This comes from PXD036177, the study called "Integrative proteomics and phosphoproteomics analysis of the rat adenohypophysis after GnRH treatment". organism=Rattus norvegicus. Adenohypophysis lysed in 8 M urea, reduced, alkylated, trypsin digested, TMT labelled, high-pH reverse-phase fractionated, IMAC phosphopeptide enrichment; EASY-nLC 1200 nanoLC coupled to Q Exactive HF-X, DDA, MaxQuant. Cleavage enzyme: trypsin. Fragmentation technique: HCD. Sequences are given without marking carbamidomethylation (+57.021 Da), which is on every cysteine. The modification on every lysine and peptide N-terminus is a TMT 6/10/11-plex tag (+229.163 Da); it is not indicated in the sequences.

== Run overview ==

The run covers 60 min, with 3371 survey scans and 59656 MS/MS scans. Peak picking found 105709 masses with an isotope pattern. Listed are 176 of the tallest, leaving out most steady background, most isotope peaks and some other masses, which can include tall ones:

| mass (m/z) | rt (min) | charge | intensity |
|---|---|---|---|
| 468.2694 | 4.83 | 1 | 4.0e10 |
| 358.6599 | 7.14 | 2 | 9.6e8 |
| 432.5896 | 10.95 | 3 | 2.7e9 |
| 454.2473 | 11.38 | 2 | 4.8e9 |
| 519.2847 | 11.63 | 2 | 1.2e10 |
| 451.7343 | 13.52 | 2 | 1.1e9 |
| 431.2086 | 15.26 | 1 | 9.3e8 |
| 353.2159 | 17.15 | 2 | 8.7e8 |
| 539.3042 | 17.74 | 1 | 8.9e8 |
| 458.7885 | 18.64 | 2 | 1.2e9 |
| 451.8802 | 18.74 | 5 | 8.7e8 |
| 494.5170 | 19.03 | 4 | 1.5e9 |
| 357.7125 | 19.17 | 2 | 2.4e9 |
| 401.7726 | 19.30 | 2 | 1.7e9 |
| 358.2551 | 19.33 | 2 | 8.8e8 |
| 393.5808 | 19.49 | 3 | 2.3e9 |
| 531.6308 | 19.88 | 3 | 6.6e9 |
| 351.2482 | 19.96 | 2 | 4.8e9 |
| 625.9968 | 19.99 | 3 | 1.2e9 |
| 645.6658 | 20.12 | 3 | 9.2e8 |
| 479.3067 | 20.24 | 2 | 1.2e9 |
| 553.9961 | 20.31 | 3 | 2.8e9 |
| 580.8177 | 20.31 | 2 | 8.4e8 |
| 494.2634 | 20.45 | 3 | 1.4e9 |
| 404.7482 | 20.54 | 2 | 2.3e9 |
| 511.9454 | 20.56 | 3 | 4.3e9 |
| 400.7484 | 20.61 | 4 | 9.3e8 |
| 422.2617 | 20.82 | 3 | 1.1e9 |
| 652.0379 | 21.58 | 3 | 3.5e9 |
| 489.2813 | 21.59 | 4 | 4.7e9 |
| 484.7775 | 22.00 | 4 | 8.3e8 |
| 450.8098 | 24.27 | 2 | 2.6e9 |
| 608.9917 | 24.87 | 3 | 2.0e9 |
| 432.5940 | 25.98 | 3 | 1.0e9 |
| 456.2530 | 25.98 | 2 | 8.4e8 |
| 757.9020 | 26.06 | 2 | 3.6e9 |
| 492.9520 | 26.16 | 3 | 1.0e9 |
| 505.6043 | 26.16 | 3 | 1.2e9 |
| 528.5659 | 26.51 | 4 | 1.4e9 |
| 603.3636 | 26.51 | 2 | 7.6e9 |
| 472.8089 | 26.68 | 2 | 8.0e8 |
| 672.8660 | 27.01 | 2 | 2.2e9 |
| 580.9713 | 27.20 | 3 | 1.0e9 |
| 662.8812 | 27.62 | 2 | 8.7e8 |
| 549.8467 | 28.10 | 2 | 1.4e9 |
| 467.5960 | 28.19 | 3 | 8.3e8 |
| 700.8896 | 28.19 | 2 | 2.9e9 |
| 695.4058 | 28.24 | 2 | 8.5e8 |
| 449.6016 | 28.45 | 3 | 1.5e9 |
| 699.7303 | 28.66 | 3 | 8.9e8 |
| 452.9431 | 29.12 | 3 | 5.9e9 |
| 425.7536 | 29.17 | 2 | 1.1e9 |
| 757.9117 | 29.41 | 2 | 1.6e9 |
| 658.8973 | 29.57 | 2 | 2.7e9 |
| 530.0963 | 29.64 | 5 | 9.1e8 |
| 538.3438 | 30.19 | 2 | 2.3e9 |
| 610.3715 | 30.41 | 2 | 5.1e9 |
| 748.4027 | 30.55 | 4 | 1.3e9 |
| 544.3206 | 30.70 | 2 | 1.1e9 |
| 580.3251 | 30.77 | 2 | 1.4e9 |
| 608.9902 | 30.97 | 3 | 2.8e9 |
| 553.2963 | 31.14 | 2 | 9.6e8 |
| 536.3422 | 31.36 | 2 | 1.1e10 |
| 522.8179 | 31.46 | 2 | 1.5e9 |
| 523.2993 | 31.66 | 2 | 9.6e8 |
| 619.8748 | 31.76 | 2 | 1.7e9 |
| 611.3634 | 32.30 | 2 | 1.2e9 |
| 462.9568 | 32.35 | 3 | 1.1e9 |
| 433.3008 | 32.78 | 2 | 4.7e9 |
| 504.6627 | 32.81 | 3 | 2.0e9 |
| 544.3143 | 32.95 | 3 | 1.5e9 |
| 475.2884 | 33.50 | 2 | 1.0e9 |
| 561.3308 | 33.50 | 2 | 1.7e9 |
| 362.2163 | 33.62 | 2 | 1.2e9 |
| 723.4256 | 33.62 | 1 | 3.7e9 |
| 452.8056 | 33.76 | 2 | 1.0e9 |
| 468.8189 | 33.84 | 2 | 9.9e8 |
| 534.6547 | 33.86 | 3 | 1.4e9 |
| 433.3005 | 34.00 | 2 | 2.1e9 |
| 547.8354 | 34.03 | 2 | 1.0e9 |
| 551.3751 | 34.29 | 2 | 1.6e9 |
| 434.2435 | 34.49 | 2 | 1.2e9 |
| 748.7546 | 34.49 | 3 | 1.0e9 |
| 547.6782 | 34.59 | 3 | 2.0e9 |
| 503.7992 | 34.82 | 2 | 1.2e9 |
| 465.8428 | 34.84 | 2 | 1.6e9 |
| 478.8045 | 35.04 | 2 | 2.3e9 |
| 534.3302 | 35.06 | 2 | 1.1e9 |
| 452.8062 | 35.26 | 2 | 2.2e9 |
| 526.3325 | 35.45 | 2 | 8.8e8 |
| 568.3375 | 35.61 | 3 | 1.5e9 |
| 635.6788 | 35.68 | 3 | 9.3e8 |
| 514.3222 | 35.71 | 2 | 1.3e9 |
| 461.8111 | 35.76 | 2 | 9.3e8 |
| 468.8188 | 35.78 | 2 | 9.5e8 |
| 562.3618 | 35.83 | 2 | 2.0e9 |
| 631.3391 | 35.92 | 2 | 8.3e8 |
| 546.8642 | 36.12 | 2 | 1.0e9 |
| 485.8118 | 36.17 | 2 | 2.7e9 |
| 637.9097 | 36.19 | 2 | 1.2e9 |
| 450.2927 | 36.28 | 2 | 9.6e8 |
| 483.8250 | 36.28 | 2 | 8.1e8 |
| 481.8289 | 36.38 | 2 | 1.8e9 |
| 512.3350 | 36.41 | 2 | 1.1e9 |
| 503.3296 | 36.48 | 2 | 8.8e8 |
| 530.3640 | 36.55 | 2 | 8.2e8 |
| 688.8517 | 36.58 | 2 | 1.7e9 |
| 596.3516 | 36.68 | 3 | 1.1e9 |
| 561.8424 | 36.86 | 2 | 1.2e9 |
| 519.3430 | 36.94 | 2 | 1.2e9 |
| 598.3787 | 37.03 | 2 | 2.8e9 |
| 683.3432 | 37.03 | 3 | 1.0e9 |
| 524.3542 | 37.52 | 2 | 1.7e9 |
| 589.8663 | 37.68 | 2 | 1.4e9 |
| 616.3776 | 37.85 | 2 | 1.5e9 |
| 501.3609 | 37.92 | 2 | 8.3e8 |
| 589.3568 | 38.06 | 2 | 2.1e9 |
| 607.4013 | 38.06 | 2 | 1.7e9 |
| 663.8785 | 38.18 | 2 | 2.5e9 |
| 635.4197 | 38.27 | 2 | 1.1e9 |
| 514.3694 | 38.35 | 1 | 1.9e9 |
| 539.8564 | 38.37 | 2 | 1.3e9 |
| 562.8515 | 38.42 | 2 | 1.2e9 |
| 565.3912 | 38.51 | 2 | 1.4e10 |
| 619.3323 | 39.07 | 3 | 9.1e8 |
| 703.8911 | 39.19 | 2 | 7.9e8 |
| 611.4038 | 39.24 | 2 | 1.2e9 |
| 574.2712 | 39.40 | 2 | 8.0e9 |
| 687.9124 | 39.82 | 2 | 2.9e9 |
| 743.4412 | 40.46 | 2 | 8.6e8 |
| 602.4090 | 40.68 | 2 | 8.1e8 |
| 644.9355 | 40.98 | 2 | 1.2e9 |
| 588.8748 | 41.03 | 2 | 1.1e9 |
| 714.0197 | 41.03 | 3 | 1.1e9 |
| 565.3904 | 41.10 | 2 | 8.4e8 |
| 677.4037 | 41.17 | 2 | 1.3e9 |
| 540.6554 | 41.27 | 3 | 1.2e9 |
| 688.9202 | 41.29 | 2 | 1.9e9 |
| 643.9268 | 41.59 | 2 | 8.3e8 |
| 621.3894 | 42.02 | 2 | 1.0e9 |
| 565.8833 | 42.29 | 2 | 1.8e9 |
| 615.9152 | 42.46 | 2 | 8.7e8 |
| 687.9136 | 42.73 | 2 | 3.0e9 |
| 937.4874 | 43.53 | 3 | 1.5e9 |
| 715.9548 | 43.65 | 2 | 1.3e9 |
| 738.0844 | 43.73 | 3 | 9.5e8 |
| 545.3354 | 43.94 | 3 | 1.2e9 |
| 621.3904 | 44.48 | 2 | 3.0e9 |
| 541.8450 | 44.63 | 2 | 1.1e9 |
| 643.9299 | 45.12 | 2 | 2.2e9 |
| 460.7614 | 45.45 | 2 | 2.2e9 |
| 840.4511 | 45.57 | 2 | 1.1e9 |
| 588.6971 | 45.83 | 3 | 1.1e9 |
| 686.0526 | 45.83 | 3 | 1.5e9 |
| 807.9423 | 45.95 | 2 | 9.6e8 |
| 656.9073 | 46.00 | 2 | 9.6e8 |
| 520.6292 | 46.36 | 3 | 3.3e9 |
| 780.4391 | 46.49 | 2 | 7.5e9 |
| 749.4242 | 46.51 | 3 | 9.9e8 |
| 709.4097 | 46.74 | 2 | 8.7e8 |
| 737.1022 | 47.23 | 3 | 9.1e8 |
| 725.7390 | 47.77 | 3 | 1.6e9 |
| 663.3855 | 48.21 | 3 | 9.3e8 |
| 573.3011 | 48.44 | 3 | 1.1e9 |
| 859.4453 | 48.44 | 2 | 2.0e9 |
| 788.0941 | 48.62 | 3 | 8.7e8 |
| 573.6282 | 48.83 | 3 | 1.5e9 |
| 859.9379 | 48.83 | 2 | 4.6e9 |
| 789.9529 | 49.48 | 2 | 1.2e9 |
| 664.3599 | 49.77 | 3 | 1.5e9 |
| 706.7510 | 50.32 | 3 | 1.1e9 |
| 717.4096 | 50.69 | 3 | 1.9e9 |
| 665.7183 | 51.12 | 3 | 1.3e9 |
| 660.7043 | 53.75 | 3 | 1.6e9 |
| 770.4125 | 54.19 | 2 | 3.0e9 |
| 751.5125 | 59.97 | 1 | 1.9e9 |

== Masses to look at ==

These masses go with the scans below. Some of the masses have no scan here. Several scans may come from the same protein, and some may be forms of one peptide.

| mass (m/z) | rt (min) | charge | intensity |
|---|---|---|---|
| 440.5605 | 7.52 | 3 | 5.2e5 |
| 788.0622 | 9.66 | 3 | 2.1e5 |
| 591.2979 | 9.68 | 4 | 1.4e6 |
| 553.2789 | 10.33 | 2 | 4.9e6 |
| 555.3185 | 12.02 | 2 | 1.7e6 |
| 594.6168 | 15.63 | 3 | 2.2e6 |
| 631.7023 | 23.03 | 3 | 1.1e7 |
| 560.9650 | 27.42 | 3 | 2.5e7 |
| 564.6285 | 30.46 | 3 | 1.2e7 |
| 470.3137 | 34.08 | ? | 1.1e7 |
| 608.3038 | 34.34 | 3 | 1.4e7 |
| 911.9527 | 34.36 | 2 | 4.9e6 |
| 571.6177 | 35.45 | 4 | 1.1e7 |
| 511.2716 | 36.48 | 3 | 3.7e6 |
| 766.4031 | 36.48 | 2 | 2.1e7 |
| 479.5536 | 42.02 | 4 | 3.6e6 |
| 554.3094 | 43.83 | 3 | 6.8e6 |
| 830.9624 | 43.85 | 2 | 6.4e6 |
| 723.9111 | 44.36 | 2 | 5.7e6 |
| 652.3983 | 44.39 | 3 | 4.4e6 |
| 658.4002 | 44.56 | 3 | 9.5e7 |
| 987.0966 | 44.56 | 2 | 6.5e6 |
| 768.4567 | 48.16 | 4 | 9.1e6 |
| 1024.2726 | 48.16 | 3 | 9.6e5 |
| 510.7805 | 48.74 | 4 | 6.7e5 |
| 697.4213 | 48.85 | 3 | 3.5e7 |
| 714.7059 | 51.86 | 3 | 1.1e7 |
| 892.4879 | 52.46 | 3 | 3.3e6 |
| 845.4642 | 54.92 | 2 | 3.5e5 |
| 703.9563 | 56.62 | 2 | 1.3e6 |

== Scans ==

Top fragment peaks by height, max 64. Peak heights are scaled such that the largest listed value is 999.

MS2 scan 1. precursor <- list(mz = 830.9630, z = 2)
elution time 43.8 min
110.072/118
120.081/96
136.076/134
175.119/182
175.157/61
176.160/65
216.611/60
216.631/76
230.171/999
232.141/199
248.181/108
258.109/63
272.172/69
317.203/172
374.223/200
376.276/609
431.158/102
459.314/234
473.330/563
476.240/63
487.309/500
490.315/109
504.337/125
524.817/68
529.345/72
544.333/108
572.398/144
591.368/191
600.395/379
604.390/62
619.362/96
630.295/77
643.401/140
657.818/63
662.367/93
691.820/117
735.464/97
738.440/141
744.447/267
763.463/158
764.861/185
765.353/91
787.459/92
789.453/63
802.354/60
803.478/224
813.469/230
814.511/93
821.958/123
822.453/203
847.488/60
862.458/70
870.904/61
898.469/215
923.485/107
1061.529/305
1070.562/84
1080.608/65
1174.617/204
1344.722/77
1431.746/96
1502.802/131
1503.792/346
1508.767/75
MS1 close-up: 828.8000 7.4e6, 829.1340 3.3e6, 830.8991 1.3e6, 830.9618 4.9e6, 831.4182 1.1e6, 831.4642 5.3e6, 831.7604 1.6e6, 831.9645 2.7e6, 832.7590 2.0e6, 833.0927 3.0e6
Interpretation: SGIIYCFSQK (0.99)
Source protein: ATP-dependent DNA helicase Q1 (Recql, Q6AYJ1)
Peak assignments: 376.28 y1+, 504.34 y2+, 591.37 y3+, 738.44 y4+, 898.47 y5+, 1061.53 y6+, 1174.62 y7+, 1344.72 y9+, 317.20 b1+, 374.22 b2+, 487.31 b3+, 600.40 b4+, 763.46 b5+, 923.49 b6+, 1070.56 b7+, 459.31 a3+, 572.40 a4+, 735.46 a5+, 821.96 precursor-H2O++, 822.45 precursor-NH3++, 120.08 immonium F, 136.08 immonium Y, 230.17 tag ion

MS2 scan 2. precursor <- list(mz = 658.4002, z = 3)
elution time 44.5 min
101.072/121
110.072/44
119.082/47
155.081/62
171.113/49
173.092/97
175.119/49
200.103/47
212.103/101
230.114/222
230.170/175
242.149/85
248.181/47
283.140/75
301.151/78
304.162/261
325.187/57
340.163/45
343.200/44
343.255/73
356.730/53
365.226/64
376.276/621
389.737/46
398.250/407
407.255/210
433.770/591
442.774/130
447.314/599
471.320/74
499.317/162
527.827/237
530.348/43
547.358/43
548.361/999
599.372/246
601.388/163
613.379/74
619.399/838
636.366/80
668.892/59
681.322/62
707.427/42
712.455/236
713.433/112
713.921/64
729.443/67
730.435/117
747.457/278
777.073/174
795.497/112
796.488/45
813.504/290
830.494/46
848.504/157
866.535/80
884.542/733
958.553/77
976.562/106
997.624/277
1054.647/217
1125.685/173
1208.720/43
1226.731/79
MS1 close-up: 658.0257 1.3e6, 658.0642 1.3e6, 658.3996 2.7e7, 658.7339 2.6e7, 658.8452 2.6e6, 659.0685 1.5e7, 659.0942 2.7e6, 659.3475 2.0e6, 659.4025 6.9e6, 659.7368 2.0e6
Interpretation: IQQLTALGATQATAK (0.99)
Source protein: Prefoldin subunit 5 (Pfdn5, B5DFN4)
Peak assignments: 376.28 y1+, 447.31 y2+, 548.36 y3+, 619.40 y4+, 747.46 y5+, 848.50 y6+, 976.56 y8+, 343.26 b1+, 599.37 b3+, 712.46 b4+, 813.50 b5+, 884.54 b6+, 997.62 b7+, 1054.65 b8+, 1125.69 b9+, 1226.73 b10+, 530.35 y3-H2O+, 601.39 y4-H2O+, 729.44 y5-H2O+, 730.44 y5-NH3+, 365.23 y5-H2O++, 830.49 y6-H2O+, 958.55 y8-H2O+, 795.50 b5-H2O+, 866.54 b6-H2O+, 1208.72 b10-H2O+, 155.08 internal TA-H2O, 171.11 internal LG, 173.09 internal TA, 200.10 internal QA, 212.10 internal TQ-H2O, 230.11 internal TQ, 242.15 internal QL, 283.14 internal ATQ-H2O, 301.15 internal ATQ, 325.19 internal QLT-H2O, 343.20 internal QLT, 101.07 immonium Q, 230.17 tag ion

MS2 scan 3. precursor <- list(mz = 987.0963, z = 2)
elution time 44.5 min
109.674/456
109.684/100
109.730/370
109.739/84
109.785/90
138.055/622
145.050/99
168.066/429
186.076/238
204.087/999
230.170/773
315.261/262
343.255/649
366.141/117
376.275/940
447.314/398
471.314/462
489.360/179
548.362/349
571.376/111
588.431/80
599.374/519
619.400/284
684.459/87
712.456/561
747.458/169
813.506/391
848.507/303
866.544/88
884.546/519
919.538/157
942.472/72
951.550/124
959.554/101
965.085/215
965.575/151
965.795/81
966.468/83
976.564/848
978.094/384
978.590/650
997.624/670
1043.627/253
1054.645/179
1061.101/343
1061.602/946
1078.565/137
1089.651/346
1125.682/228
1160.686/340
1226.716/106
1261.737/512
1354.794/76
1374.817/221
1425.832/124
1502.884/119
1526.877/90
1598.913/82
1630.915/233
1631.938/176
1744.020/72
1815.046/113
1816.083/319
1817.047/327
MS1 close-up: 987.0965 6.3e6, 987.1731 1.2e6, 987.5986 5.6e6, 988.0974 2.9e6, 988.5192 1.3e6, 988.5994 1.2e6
Same neutral mass as scan 2, at another charge and at about the same time. Recurring here: that scan's b9+, y1+, y2+, y3+, y4+, y5+, y6+ and y8+.
Interpretation: IQQLTALGATQATAK (0.99)
Source protein: Prefoldin subunit 5 (Pfdn5, B5DFN4)
Peak assignments: 376.28 y1+, 447.31 y2+, 548.36 y3+, 619.40 y4+, 747.46 y5+, 848.51 y6+, 919.54 y7+, 976.56 y8+, 1089.65 y9+, 1160.69 y10+, 1261.74 y11+, 1374.82 y12+, 1502.88 y13+, 343.26 b1+, 471.31 b2+, 599.37 b3+, 712.46 b4+, 813.51 b5+, 884.55 b6+, 997.62 b7+, 1054.65 b8+, 1125.68 b9+, 1354.79 b11+, 1425.83 b12+, 1526.88 b13+, 315.26 a1+, 571.38 a3+, 684.46 a4+, 978.09 precursor-H2O++, 978.59 precursor-NH3++, 230.17 tag ion

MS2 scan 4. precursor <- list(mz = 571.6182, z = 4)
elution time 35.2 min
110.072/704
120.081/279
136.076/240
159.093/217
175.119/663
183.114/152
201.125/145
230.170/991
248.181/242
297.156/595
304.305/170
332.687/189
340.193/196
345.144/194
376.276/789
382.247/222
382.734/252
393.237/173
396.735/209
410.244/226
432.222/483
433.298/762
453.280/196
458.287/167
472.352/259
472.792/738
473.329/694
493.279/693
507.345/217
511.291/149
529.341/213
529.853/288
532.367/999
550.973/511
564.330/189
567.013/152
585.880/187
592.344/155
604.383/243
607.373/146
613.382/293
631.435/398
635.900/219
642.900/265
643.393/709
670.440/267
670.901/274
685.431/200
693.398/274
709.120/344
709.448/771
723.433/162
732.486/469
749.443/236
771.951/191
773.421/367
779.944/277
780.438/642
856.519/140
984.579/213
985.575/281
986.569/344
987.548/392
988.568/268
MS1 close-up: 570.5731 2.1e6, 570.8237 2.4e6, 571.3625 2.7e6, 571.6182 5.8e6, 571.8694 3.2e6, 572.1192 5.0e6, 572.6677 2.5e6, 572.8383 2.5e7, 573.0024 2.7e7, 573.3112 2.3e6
Interpretation: LAIKEPDDKIPK (0.90)
Source protein: ATP-dependent 6-phosphofructokinase, platelet type (Pfkp, P47860)
Peak assignments: 376.28 y1+, 473.33 y2+, 529.85 y5++, 635.90 y7++, 507.35 b5++, 613.38 b7++, 670.90 b8++, 604.38 b10+++, 230.17 tag ion

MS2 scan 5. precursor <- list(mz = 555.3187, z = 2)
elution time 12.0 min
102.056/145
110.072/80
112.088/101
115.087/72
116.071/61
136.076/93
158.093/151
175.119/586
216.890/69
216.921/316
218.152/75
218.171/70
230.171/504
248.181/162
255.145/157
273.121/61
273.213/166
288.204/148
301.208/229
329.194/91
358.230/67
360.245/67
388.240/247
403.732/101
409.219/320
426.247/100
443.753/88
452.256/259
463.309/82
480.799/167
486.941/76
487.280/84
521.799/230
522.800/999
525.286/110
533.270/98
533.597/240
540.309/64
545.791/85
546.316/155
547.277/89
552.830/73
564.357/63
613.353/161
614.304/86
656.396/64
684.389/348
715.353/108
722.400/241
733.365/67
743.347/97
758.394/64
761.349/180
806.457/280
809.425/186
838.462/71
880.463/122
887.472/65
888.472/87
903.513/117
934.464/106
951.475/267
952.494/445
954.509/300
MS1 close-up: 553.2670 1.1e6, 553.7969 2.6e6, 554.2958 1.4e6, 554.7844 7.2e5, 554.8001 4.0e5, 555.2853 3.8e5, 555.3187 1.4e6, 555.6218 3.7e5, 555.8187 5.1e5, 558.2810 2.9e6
Interpretation: ASPGAAPGPR (0.99)
Source protein: Leucine rich repeat containing 75A (Lrrc75a, A0ABK0MAP6)
Peak assignments: 175.12 y1+, 329.19 y3+, 426.25 y4+, 722.40 y8+, 809.43 y9+, 301.21 b1+, 388.24 b2+, 613.35 b5+, 684.39 b6+, 838.46 b8+, 158.09 y1-NH3+, 255.15 y2-NH3+, 409.22 y4-NH3+, 273.21 a1+, 360.25 a2+, 656.40 a6+, 546.32 precursor-H2O++, 112.09 immonium R-NH3, 230.17 tag ion

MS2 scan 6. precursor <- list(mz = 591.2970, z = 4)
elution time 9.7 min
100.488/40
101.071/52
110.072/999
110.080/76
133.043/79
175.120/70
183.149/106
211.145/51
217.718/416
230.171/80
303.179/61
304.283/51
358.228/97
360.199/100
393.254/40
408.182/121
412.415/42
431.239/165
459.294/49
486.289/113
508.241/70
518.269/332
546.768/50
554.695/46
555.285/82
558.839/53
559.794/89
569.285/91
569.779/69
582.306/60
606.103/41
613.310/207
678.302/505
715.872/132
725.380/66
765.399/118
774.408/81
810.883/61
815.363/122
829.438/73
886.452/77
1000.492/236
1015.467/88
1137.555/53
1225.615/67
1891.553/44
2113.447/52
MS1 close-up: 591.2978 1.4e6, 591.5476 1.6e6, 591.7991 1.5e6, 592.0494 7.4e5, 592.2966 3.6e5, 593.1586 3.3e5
Interpretation: QQQQSGNHPITVHCSAGAGR (0.99)
Source protein: Receptor-type tyrosine-protein phosphatase alpha (Ptpra, A0A8J8YBN3)
Peak assignments: 175.12 y1+, 303.18 y3+, 360.20 y4+, 431.24 y5+, 518.27 y6+, 678.30 y7+, 815.36 y8+, 408.18 y8++, 1015.47 y10+, 508.24 y10++, 1225.62 y12+, 613.31 y12++, 810.88 y16++, 358.23 b1+, 486.29 b2+, 829.44 b5+, 886.45 b6+, 1000.49 b7+, 1137.56 b8+, 569.29 b8++, 774.41 b12++, 725.38 b4-NH3+, 715.87 b11-H2O++, 765.40 b12-H2O++, 183.15 internal PI-CO, 211.15 internal PI, 101.07 immonium Q, 110.07 immonium H, 133.04 immonium C(cam), 230.17 tag ion

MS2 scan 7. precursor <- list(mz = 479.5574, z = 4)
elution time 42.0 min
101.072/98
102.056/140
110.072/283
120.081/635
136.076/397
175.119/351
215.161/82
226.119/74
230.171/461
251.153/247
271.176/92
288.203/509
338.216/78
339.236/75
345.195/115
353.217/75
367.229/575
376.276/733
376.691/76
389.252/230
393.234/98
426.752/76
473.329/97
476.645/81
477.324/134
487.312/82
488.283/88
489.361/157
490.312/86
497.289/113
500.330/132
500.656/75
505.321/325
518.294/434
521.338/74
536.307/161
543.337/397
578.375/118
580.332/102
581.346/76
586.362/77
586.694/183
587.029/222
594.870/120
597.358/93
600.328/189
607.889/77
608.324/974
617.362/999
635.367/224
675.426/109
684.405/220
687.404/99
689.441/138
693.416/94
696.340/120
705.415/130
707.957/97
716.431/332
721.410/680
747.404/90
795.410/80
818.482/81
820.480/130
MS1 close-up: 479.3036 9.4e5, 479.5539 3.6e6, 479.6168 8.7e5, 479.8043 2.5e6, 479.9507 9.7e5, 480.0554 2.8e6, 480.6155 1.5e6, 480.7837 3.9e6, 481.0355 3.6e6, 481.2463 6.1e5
Interpretation: RDLLFKPVAELR (0.90)
Source protein: ATP-dependent 6-phosphofructokinase, platelet type (Pfkp, P47860)
Peak assignments: 175.12 y1+, 288.20 y2+, 488.28 y4+, 684.41 y6+, 521.34 y7++, 594.87 y8++, 707.96 y10++, 251.15 b2++, 476.65 b8+++, 543.34 b10+++, 271.18 y2-NH3+, 586.36 y8-NH3++, 597.36 b3-NH3+, 607.89 b6-NH3++, 102.06 immonium E, 120.08 immonium F, 230.17 tag ion
Likely interfering peptide: YSQLVVETIR (3+), giving 389.25 y3+, 518.29 y4+, 608.32 b3+, 617.36 y5+, 716.43 y6+, 721.41 b4+, 820.48 b5+

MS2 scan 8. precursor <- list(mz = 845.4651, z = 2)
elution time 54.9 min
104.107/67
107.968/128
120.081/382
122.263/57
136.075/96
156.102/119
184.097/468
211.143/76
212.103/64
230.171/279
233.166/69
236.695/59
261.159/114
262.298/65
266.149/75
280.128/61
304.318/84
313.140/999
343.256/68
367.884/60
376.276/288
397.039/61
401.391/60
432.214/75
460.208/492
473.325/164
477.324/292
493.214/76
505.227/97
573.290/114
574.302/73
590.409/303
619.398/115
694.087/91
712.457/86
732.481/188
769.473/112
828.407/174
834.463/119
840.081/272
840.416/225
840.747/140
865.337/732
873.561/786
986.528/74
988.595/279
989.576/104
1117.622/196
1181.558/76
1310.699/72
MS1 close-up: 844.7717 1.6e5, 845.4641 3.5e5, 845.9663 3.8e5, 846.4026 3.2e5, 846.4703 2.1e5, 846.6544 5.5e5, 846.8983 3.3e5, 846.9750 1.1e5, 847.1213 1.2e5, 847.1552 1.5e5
Interpretation: no reliable match

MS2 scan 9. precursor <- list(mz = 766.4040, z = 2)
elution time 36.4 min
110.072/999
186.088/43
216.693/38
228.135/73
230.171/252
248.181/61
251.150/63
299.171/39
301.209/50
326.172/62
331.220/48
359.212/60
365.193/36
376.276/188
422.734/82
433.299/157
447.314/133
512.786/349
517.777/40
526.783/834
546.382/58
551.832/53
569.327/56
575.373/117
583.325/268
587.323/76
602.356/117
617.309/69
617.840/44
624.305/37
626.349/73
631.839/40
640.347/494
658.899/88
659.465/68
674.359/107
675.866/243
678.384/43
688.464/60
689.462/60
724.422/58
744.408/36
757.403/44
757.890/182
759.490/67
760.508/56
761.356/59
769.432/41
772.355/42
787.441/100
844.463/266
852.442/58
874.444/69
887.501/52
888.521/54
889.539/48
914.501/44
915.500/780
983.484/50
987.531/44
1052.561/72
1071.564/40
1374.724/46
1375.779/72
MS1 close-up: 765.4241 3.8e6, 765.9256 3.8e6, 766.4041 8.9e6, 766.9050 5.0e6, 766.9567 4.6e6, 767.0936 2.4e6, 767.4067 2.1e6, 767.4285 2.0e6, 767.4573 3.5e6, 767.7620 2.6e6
Interpretation: EVESIGAHLNAY (0.99)
Source protein: Cytochrome b-c1 complex subunit 1, mitochondrial (Uqcrc1, Q68FY0)
Peak assignments: 617.31 y5+, 359.21 b1+, 587.32 b3+, 674.36 b4+, 787.44 b5+, 844.46 b6+, 915.50 b7+, 1052.56 b8+, 526.78 b8++, 583.33 b9++, 640.35 b10++, 675.87 b11++, 769.43 b5-H2O+, 517.78 b8-H2O++, 631.84 b10-NH3++, 331.22 a1+, 887.50 a7+, 757.40 precursor-H2O++, 757.89 precursor-NH3++, 186.09 internal NA, 228.14 internal LN, 251.15 internal HL, 299.17 internal LNA, 365.19 internal HLN, 110.07 immonium H, 230.17 tag ion

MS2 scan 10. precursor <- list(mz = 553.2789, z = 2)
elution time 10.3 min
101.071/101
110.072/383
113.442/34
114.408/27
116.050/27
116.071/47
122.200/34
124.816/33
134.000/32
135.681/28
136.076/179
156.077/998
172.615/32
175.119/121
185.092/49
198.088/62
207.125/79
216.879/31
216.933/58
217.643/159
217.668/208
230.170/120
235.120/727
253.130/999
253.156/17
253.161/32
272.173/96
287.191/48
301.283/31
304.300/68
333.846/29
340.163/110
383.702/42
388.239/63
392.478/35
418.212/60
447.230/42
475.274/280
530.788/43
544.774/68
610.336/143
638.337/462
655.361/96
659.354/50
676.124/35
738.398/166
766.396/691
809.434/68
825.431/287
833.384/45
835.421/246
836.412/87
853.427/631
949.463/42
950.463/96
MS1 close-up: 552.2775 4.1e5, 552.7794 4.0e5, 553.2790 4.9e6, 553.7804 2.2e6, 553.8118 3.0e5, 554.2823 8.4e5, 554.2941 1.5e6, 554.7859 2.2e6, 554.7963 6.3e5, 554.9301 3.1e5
Interpretation: GTSYQSPH (0.99)
Source protein: RuvB-like helicase (Ruvbl2, Q4QQS4)
Peak assignments: 156.08 y1+, 253.13 y2+, 340.16 y3+, 287.19 b1+, 388.24 b2+, 475.27 b3+, 638.34 b4+, 766.40 b5+, 853.43 b6+, 235.12 y2-H2O+, 835.42 b6-H2O+, 738.40 a5+, 825.43 a6+, 185.09 internal SP, 101.07 immonium Q, 110.07 immonium H, 136.08 immonium Y, 230.17 tag ion

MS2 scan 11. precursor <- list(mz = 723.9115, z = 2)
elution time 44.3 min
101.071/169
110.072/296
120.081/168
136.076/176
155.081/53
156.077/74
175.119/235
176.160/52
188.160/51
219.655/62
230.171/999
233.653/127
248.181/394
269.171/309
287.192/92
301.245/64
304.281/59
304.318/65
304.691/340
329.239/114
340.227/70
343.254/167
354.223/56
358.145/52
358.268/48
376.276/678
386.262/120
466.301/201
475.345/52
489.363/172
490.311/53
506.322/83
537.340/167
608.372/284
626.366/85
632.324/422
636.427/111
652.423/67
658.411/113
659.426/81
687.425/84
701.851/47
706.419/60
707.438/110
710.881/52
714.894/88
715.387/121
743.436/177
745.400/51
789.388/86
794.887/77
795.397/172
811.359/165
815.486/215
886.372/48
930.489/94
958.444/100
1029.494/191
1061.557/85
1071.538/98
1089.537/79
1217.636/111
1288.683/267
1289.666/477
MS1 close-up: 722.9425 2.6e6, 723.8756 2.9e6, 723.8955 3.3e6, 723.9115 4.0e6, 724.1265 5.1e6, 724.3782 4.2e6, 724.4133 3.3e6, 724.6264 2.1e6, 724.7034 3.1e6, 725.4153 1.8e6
Interpretation: GVMDYYLK (0.99)
Source protein: Zinc finger and BTB domain-containing protein 7A (Zbtb7a, Q9QZ48)
Peak assignments: 376.28 y1+, 489.36 y2+, 652.42 y3+, 815.49 y4+, 1061.56 y6+, 287.19 b1+, 386.26 b2+, 632.32 b4+, 795.40 b5+, 958.44 b6+, 1071.54 b7+, 358.27 a2+, 714.89 precursor-H2O++, 715.39 precursor-NH3++, 136.08 immonium Y, 230.17 tag ion

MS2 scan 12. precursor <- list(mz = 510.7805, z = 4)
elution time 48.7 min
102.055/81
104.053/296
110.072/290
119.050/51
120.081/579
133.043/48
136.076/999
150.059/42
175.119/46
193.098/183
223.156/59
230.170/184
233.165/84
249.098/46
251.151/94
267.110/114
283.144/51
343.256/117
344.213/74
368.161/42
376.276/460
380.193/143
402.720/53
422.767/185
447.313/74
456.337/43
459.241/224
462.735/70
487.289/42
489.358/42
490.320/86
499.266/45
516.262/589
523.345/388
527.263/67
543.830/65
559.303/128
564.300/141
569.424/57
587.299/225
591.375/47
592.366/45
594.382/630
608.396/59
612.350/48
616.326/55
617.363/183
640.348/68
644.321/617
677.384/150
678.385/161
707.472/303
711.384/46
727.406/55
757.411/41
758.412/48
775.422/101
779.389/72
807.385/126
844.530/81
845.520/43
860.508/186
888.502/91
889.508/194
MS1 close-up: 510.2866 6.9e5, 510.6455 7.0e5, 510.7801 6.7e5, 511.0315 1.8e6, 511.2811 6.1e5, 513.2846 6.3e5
Interpretation: NN[+0.9840]GAGYFLEHLAFK (0.98)
Source protein: Cytochrome b-c1 complex subunit 1, mitochondrial (Uqcrc1, Q68FY0)
Peak assignments: 376.28 y1+, 523.35 y2+, 594.38 y3+, 707.47 y4+, 844.53 y5+, 422.77 y5++, 487.29 y6++, 543.83 y7++, 617.36 y8++, 727.41 y10++, 344.21 b1+, 459.24 b2+, 516.26 b3+, 587.30 b4+, 644.32 b5+, 807.39 b6+, 559.30 a4+, 616.33 a5+, 779.39 a6+, 223.16 internal HL-CO, 249.10 internal EH-H2O, 251.15 internal HL, 267.11 internal EH, 368.16 internal GYF, 380.19 internal LEH, 527.26 internal FLEH, 102.06 immonium E, 110.07 immonium H, 120.08 immonium F, 136.08 immonium Y, 230.17 tag ion

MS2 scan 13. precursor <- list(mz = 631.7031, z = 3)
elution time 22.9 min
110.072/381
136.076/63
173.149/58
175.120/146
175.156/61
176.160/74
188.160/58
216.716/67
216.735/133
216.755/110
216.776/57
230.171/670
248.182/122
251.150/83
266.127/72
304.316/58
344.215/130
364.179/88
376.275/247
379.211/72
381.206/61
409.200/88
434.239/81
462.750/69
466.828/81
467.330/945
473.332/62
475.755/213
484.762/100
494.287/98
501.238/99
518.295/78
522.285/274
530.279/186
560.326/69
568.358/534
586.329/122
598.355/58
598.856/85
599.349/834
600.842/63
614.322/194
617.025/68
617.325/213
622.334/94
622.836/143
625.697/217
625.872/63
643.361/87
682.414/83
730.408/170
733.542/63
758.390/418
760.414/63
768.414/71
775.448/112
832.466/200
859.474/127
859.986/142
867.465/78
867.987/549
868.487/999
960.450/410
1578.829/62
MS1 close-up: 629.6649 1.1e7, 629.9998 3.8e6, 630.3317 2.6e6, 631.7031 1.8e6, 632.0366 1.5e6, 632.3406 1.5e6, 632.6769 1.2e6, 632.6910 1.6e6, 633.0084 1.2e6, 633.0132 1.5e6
Interpretation: NGEIDSDTVKK (0.99)
Source protein: ATP-dependent 6-phosphofructokinase, platelet type (Pfkp, P47860)
Peak assignments: 376.28 y1+, 733.54 y2+, 467.33 y4++, 568.36 y6++, 625.87 y7++, 682.41 y8++, 775.45 y10++, 344.22 b1+, 530.28 b3+, 643.36 b4+, 758.39 b5+, 960.45 b7+, 625.70 precursor-H2O+++, 230.17 tag ion

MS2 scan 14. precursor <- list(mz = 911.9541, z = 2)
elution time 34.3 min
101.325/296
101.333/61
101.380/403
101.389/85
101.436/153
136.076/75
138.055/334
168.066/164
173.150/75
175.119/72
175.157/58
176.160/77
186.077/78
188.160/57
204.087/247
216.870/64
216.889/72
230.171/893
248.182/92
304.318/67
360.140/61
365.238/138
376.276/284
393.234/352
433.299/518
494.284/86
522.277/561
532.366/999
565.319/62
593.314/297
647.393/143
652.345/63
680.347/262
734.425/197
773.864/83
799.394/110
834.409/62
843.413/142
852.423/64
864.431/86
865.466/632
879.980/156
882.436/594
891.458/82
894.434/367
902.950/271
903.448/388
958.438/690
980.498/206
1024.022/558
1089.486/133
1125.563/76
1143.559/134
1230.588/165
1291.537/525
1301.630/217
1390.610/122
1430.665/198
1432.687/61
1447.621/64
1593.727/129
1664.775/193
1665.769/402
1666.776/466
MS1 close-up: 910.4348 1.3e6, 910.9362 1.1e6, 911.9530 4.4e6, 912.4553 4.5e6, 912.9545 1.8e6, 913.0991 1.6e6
Interpretation: YEASYDMSDVGK (0.99)
Source protein: ATP-dependent 6-phosphofructokinase, platelet type (Pfkp, P47860)
Peak assignments: 376.28 y1+, 433.30 y2+, 532.37 y3+, 647.39 y4+, 734.43 y5+, 865.47 y6+, 980.50 y7+, 1143.56 y8+, 1230.59 y9+, 1301.63 y10+, 1430.67 y11+, 393.23 b1+, 522.28 b2+, 593.31 b3+, 680.35 b4+, 843.41 b5+, 958.44 b6+, 1089.49 b7+, 1291.54 b9+, 1390.61 b10+, 1447.62 b11+, 365.24 a1+, 494.28 a2+, 565.32 a3+, 902.95 precursor-H2O++, 136.08 immonium Y, 230.17 tag ion, 903.45 precursor-H2O++ isotope

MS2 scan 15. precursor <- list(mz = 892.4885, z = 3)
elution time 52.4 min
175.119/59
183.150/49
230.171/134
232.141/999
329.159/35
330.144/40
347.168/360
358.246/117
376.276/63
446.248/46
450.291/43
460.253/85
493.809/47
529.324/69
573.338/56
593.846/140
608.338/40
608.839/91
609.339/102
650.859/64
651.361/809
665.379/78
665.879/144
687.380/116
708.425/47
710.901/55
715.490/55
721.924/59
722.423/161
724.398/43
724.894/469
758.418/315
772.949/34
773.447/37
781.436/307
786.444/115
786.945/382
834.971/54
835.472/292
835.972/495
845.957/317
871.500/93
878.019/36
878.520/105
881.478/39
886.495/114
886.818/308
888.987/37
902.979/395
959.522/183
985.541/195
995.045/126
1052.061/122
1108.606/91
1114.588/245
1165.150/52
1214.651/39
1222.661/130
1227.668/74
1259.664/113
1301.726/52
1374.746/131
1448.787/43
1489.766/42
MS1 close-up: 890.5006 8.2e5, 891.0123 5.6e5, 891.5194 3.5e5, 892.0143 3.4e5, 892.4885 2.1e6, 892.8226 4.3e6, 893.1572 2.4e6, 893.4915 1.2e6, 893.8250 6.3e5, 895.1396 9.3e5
Interpretation: QKPSSAEDFIENIANLIN[+0.9840]GR (0.99)
Source protein: ATP-dependent DNA helicase Q1 (Recql, Q6AYJ1)
Peak assignments: 175.12 y1+, 232.14 y2+, 347.17 y3+, 460.25 y4+, 573.34 y5+, 687.38 y6+, 758.42 y7+, 871.50 y8+, 985.54 y9+, 1114.59 y10+, 1227.67 y11+, 1374.75 y12+, 1489.77 y13+, 715.49 b2+, 358.25 b2++, 450.29 b4++, 493.81 b5++, 529.32 b6++, 593.85 b7++, 651.36 b8++, 1448.79 b9+, 724.89 b9++, 781.44 b10++, 845.96 b11++, 902.98 b12++, 959.52 b13++, 995.05 b14++, 1052.06 b15++, 1108.61 b16++, 1165.15 b17++, 1222.66 b18++, 329.16 y3-H2O+, 330.14 y3-NH3+, 886.82 precursor-NH3+++, 230.17 tag ion

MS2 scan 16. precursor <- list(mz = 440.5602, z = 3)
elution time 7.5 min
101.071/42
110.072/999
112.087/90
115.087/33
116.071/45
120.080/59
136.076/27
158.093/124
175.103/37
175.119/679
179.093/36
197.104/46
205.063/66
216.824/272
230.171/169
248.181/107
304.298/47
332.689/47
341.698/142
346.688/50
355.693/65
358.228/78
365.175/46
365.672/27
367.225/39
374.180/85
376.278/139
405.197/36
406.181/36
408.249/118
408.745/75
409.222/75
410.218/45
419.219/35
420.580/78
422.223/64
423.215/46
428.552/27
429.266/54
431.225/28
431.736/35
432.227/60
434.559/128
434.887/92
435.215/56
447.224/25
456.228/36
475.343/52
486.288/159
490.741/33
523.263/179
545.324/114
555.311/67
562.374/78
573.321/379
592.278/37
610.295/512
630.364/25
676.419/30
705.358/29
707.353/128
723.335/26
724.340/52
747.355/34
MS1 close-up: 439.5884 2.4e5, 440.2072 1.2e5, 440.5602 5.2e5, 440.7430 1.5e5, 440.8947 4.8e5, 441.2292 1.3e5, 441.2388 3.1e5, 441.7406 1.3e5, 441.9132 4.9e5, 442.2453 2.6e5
Interpretation: QAGSHSNSFR (0.99)
Source protein: Receptor-type tyrosine-protein phosphatase alpha (Ptpra, A0A8J8YBN3)
Peak assignments: 175.12 y1+, 409.22 y3+, 523.26 y4+, 610.30 y5+, 747.36 y6+, 374.18 y6++, 358.23 b1+, 429.27 b2+, 486.29 b3+, 573.32 b4+, 355.69 b5++, 456.23 b7++, 158.09 y1-NH3+, 365.18 y6-H2O++, 555.31 b4-H2O+, 346.69 b5-H2O++, 447.22 b7-H2O++, 490.74 b8-H2O++, 545.32 a4+, 434.56 precursor-H2O+++, 434.89 precursor-NH3+++, 101.07 immonium Q, 110.07 immonium H, 112.09 immonium R-NH3, 120.08 immonium F, 230.17 tag ion

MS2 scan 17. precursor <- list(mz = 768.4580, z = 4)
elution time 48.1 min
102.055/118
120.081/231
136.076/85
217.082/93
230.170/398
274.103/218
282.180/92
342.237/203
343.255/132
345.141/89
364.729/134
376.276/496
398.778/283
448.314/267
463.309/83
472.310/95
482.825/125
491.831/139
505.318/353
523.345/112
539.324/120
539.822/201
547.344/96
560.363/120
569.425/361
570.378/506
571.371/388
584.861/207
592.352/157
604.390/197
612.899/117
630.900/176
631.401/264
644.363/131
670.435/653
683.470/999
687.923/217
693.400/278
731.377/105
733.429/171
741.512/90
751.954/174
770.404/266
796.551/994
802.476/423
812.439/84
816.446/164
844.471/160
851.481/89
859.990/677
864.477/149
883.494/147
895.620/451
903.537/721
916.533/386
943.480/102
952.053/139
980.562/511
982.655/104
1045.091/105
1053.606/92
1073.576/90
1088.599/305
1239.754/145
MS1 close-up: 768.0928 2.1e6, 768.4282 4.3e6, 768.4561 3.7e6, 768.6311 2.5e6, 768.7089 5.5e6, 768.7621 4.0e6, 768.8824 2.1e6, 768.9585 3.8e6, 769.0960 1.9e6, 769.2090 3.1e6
Interpretation: LNIIIVSEGAIDTQNKPITSEK (0.99)
Source protein: ATP-dependent 6-phosphofructokinase, platelet type (Pfkp, P47860)
Peak assignments: 376.28 y1+, 505.32 y2+, 592.35 y3+, 693.40 y4+, 903.54 y6+, 630.90 y7++, 687.92 y8++, 751.95 y9++, 802.48 y10++, 859.99 y11++, 916.53 y12++, 952.05 y13++, 980.56 y14++, 1045.09 y15++, 1088.60 y16++, 343.26 b1+, 570.38 b3+, 683.47 b4+, 796.55 b5+, 895.62 b6+, 982.66 b7+, 1239.75 b10+, 851.48 y11-NH3++, 217.08 internal SE, 274.10 internal SEG, 345.14 internal DTQ, 472.31 internal NK, 102.06 immonium E, 230.17 tag ion, 631.40 y7++ isotope

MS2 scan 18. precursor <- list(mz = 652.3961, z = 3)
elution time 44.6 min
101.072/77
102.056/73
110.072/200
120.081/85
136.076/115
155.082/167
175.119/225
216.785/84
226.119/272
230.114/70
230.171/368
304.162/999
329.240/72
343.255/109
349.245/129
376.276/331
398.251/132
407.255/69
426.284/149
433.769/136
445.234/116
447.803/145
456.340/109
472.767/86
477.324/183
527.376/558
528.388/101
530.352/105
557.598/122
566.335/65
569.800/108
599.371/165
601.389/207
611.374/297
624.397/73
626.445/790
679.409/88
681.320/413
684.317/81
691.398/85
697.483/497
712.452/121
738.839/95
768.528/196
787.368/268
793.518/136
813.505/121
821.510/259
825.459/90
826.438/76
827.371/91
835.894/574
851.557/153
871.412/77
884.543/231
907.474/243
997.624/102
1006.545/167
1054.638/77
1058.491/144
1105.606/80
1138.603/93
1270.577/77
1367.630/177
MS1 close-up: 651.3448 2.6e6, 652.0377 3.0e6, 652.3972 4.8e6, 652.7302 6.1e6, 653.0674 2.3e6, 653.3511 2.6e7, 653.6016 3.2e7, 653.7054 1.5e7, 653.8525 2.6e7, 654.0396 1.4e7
Interpretation: IQQLTALGATQAT[-18.0106]AK (0.40)
Source protein: Prefoldin subunit 5 (Pfdn5, B5DFN4), if the peptide is right
Peak assignments: 376.28 y1+, 530.35 y3+, 601.39 y4+, 343.26 b1+, 599.37 b3+, 712.45 b4+, 813.51 b5+, 884.54 b6+, 997.62 b7+, 1054.64 b8+, 101.07 immonium Q, 230.17 tag ion

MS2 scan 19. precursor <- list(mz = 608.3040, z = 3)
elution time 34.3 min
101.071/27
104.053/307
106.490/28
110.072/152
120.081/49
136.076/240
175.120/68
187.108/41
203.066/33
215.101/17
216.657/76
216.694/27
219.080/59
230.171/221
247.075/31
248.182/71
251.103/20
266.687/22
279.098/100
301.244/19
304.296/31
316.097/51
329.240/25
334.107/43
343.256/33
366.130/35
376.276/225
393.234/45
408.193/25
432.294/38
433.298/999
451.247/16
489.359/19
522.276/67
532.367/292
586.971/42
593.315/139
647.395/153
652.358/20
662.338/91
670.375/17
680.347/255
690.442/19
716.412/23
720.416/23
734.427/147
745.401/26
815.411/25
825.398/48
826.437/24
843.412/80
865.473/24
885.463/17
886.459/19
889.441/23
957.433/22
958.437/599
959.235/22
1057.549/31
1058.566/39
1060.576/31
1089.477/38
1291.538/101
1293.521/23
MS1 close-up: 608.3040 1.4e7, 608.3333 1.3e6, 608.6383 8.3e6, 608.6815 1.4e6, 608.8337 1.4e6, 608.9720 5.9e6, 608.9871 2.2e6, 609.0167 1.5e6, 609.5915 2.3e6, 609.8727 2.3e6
The same neutral mass as scan 14, at another charge and at about the same time. Shared peaks include scan 14's b7+, b9+, y1+, y2+, y3+, y4+, y5+ and y6+.
Interpretation: YEASYDMSDVGK (0.99)
Source protein: ATP-dependent 6-phosphofructokinase, platelet type (Pfkp, P47860)
Peak assignments: 376.28 y1+, 433.30 y2+, 532.37 y3+, 266.69 y3++, 647.40 y4+, 734.43 y5+, 865.47 y6+, 393.23 b1+, 522.28 b2+, 593.32 b3+, 680.35 b4+, 843.41 b5+, 958.44 b6+, 1089.48 b7+, 1291.54 b9+, 716.41 y5-H2O+, 662.34 b4-H2O+, 825.40 b5-H2O+, 815.41 a5+, 187.11 internal DV-CO, 203.07 internal SD, 215.10 internal DV, 219.08 internal MS, 247.08 internal DM, 251.10 internal SY, 279.10 internal YD, 316.10 internal DMS-H2O, 334.11 internal DMS, 366.13 internal SYD, 104.05 immonium M, 136.08 immonium Y, 230.17 tag ion

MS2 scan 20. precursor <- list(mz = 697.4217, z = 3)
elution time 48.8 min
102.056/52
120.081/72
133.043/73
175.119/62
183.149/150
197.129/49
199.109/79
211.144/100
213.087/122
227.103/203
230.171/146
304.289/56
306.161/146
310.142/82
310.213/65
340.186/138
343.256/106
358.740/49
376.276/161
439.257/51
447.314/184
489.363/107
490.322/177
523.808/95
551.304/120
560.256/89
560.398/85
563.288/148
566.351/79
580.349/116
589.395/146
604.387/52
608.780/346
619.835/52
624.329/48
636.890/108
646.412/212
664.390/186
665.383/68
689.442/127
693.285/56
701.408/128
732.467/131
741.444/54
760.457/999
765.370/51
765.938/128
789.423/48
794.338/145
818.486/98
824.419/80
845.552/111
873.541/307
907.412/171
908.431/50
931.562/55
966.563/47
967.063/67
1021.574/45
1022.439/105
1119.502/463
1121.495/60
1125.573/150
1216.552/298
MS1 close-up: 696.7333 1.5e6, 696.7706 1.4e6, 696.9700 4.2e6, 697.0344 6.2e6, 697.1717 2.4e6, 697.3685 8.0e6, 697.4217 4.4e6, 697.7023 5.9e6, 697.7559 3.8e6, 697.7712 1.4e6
Interpretation: KEWSGLLEELAK (0.99)
Source protein: ATP-dependent 6-phosphofructokinase, platelet type (Pfkp, P47860)
Peak assignments: 376.28 y1+, 447.31 y2+, 560.40 y3+, 689.44 y4+, 818.49 y5+, 931.56 y6+, 358.74 b2++, 523.81 b5++, 580.35 b6++, 636.89 b7++, 701.41 b8++, 765.94 b9++, 102.06 immonium E, 230.17 tag ion
Likely interfering peptide: LFVGNLPPDITEEEMR (3+), giving 175.12 y1+, 306.16 y2+, 490.32 b2+, 589.40 b3+, 646.41 b4+, 693.29 y5+, 760.46 b5+, 794.34 y6+, 873.54 b6+, 1119.50 y9+, 1216.55 y10+

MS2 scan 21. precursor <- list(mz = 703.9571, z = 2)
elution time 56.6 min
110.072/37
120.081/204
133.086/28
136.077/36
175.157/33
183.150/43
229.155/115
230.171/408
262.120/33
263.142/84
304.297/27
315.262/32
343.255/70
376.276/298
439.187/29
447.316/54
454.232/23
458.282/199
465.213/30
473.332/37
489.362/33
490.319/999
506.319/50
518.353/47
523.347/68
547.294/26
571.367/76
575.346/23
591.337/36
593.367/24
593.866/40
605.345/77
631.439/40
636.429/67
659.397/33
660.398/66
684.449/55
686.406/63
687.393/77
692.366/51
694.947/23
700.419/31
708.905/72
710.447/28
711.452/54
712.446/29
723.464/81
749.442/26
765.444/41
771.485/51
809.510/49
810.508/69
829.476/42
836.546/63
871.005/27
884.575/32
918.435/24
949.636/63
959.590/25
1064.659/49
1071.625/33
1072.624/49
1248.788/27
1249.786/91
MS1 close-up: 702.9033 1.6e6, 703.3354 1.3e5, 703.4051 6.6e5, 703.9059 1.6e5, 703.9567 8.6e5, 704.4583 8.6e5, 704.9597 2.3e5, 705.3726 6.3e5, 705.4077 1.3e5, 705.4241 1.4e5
Interpretation: LDILSIFK (0.99)
Source protein: Zinc finger protein 516 (Zfp516, A0ABK0LHI7)
Peak assignments: 376.28 y1+, 523.35 y2+, 636.43 y3+, 723.46 y4+, 836.55 y5+, 949.64 y6+, 1064.66 y7+, 343.26 b1+, 458.28 b2+, 571.37 b3+, 684.45 b4+, 771.49 b5+, 884.58 b6+, 506.32 y2-NH3+, 315.26 a1+, 694.95 precursor-H2O++, 120.08 immonium F, 230.17 tag ion

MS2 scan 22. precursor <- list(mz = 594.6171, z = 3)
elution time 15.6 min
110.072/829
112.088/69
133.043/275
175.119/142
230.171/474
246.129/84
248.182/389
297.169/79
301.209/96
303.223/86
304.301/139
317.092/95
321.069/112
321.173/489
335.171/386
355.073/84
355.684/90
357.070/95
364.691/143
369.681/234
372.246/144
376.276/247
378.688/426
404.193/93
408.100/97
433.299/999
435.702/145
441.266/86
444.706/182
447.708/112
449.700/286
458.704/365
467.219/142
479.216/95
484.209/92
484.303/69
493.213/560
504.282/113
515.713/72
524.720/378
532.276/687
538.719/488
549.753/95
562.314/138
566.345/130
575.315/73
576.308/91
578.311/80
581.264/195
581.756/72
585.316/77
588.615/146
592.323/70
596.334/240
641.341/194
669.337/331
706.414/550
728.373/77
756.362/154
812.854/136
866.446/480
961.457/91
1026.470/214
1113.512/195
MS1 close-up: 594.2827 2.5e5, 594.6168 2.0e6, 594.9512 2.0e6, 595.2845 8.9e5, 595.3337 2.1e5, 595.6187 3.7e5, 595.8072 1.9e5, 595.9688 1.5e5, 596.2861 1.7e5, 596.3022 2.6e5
Interpretation: AACHSCCICGK (0.99)
Source protein: Zinc finger protein 516 (Zfp516, A0ABK0LHI7)
Peak assignments: 376.28 y1+, 433.30 y2+, 297.17 y3++, 706.41 y4+, 866.45 y5+, 1026.47 y6+, 1113.51 y7+, 301.21 b1+, 372.25 b2+, 532.28 b3+, 669.34 b4+, 335.17 b4++, 756.36 b5+, 378.69 b5++, 458.70 b6++, 538.72 b7++, 575.32 y3-H2O+, 576.31 y3-NH3+, 369.68 b5-H2O++, 449.70 b6-H2O++, 504.28 a3+, 641.34 a4+, 728.37 a5+, 588.62 precursor-H2O+++, 321.07 internal CC, 408.10 internal SCC, 110.07 immonium H, 133.04 immonium C(cam), 230.17 tag ion

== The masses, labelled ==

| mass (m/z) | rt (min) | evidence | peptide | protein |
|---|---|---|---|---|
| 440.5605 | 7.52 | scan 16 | QAGSHSNSFR | Ptpra |
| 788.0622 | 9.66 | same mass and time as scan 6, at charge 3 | QQQQSGNHPITVHCSAGAGR | Ptpra |
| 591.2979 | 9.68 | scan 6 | QQQQSGNHPITVHCSAGAGR | Ptpra |
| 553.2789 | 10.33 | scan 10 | GTSYQSPH | Ruvbl2 |
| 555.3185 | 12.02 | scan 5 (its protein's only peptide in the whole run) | ASPGAAPGPR | Lrrc75a (rests on one peptide) |
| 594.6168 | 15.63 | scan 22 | AACHSCCICGK | Zfp516 |
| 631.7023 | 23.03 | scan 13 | NGEIDSDTVKK | Pfkp |
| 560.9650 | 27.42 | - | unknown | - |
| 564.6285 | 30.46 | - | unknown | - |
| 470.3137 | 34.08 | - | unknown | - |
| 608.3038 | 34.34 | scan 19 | YEASYDMSDVGK | Pfkp |
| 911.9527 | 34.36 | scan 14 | YEASYDMSDVGK | Pfkp |
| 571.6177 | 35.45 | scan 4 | LAIKEPDDKIPK | Pfkp |
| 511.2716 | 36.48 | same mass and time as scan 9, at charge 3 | EVESIGAHLNAY | Uqcrc1 |
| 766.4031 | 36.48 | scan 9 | EVESIGAHLNAY | Uqcrc1 |
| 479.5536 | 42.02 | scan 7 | RDLLFKPVAELR | Pfkp |
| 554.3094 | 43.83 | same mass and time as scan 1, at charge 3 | SGIIYCFSQK | Recql |
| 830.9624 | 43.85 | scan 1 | SGIIYCFSQK | Recql |
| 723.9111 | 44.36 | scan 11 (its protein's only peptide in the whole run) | GVMDYYLK | Zbtb7a (rests on one peptide) |
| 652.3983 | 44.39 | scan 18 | IQQLTALGATQAT[-18.0106]AK (only a guess) | Pfdn5, if the peptide is right |
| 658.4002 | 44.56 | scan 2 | IQQLTALGATQATAK | Pfdn5 |
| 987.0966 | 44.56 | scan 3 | IQQLTALGATQATAK | Pfdn5 |
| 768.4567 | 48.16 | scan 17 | LNIIIVSEGAIDTQNKPITSEK | Pfkp |
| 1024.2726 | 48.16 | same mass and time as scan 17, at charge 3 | LNIIIVSEGAIDTQNKPITSEK | Pfkp |
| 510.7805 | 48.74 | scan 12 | NN[+0.9840]GAGYFLEHLAFK | Uqcrc1 |
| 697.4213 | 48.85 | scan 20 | KEWSGLLEELAK | Pfkp |
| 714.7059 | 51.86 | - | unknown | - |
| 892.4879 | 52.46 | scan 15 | QKPSSAEDFIENIANLIN[+0.9840]GR | Recql |
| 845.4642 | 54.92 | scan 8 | unknown | - |
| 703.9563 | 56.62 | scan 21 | LDILSIFK | Zfp516 |

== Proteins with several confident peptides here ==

- Scans 1 and 15: 2 peptides of ATP-dependent DNA helicase Q1 (Recql, Q6AYJ1). These scans cover residues 292-311 and 316-325 of its 621 residues.
- Scans 4, 7, 13, 14, 17, 19 and 20: 6 peptides of ATP-dependent 6-phosphofructokinase, platelet type (Pfkp, P47860). These scans cover residues 139-161, 266-287, 397-408, 725-736 and 764-775 of its 788 residues.
- Scans 6 and 16: 2 peptides of Receptor-type tyrosine-protein phosphatase alpha (Ptpra, A0A8J8YBN3). These scans cover residues 176-185 and 744-763 of its 827 residues.
- Scans 9 and 12: 2 peptides of Cytochrome b-c1 complex subunit 1, mitochondrial (Uqcrc1, Q68FY0). These scans cover residues 86-99 and 112-123 of its 480 residues.
- Scans 21 and 22: 2 peptides of Zinc finger protein 516 (Zfp516, A0ABK0LHI7). These scans cover residues 31-41 and 1044-1051 of its 1213 residues.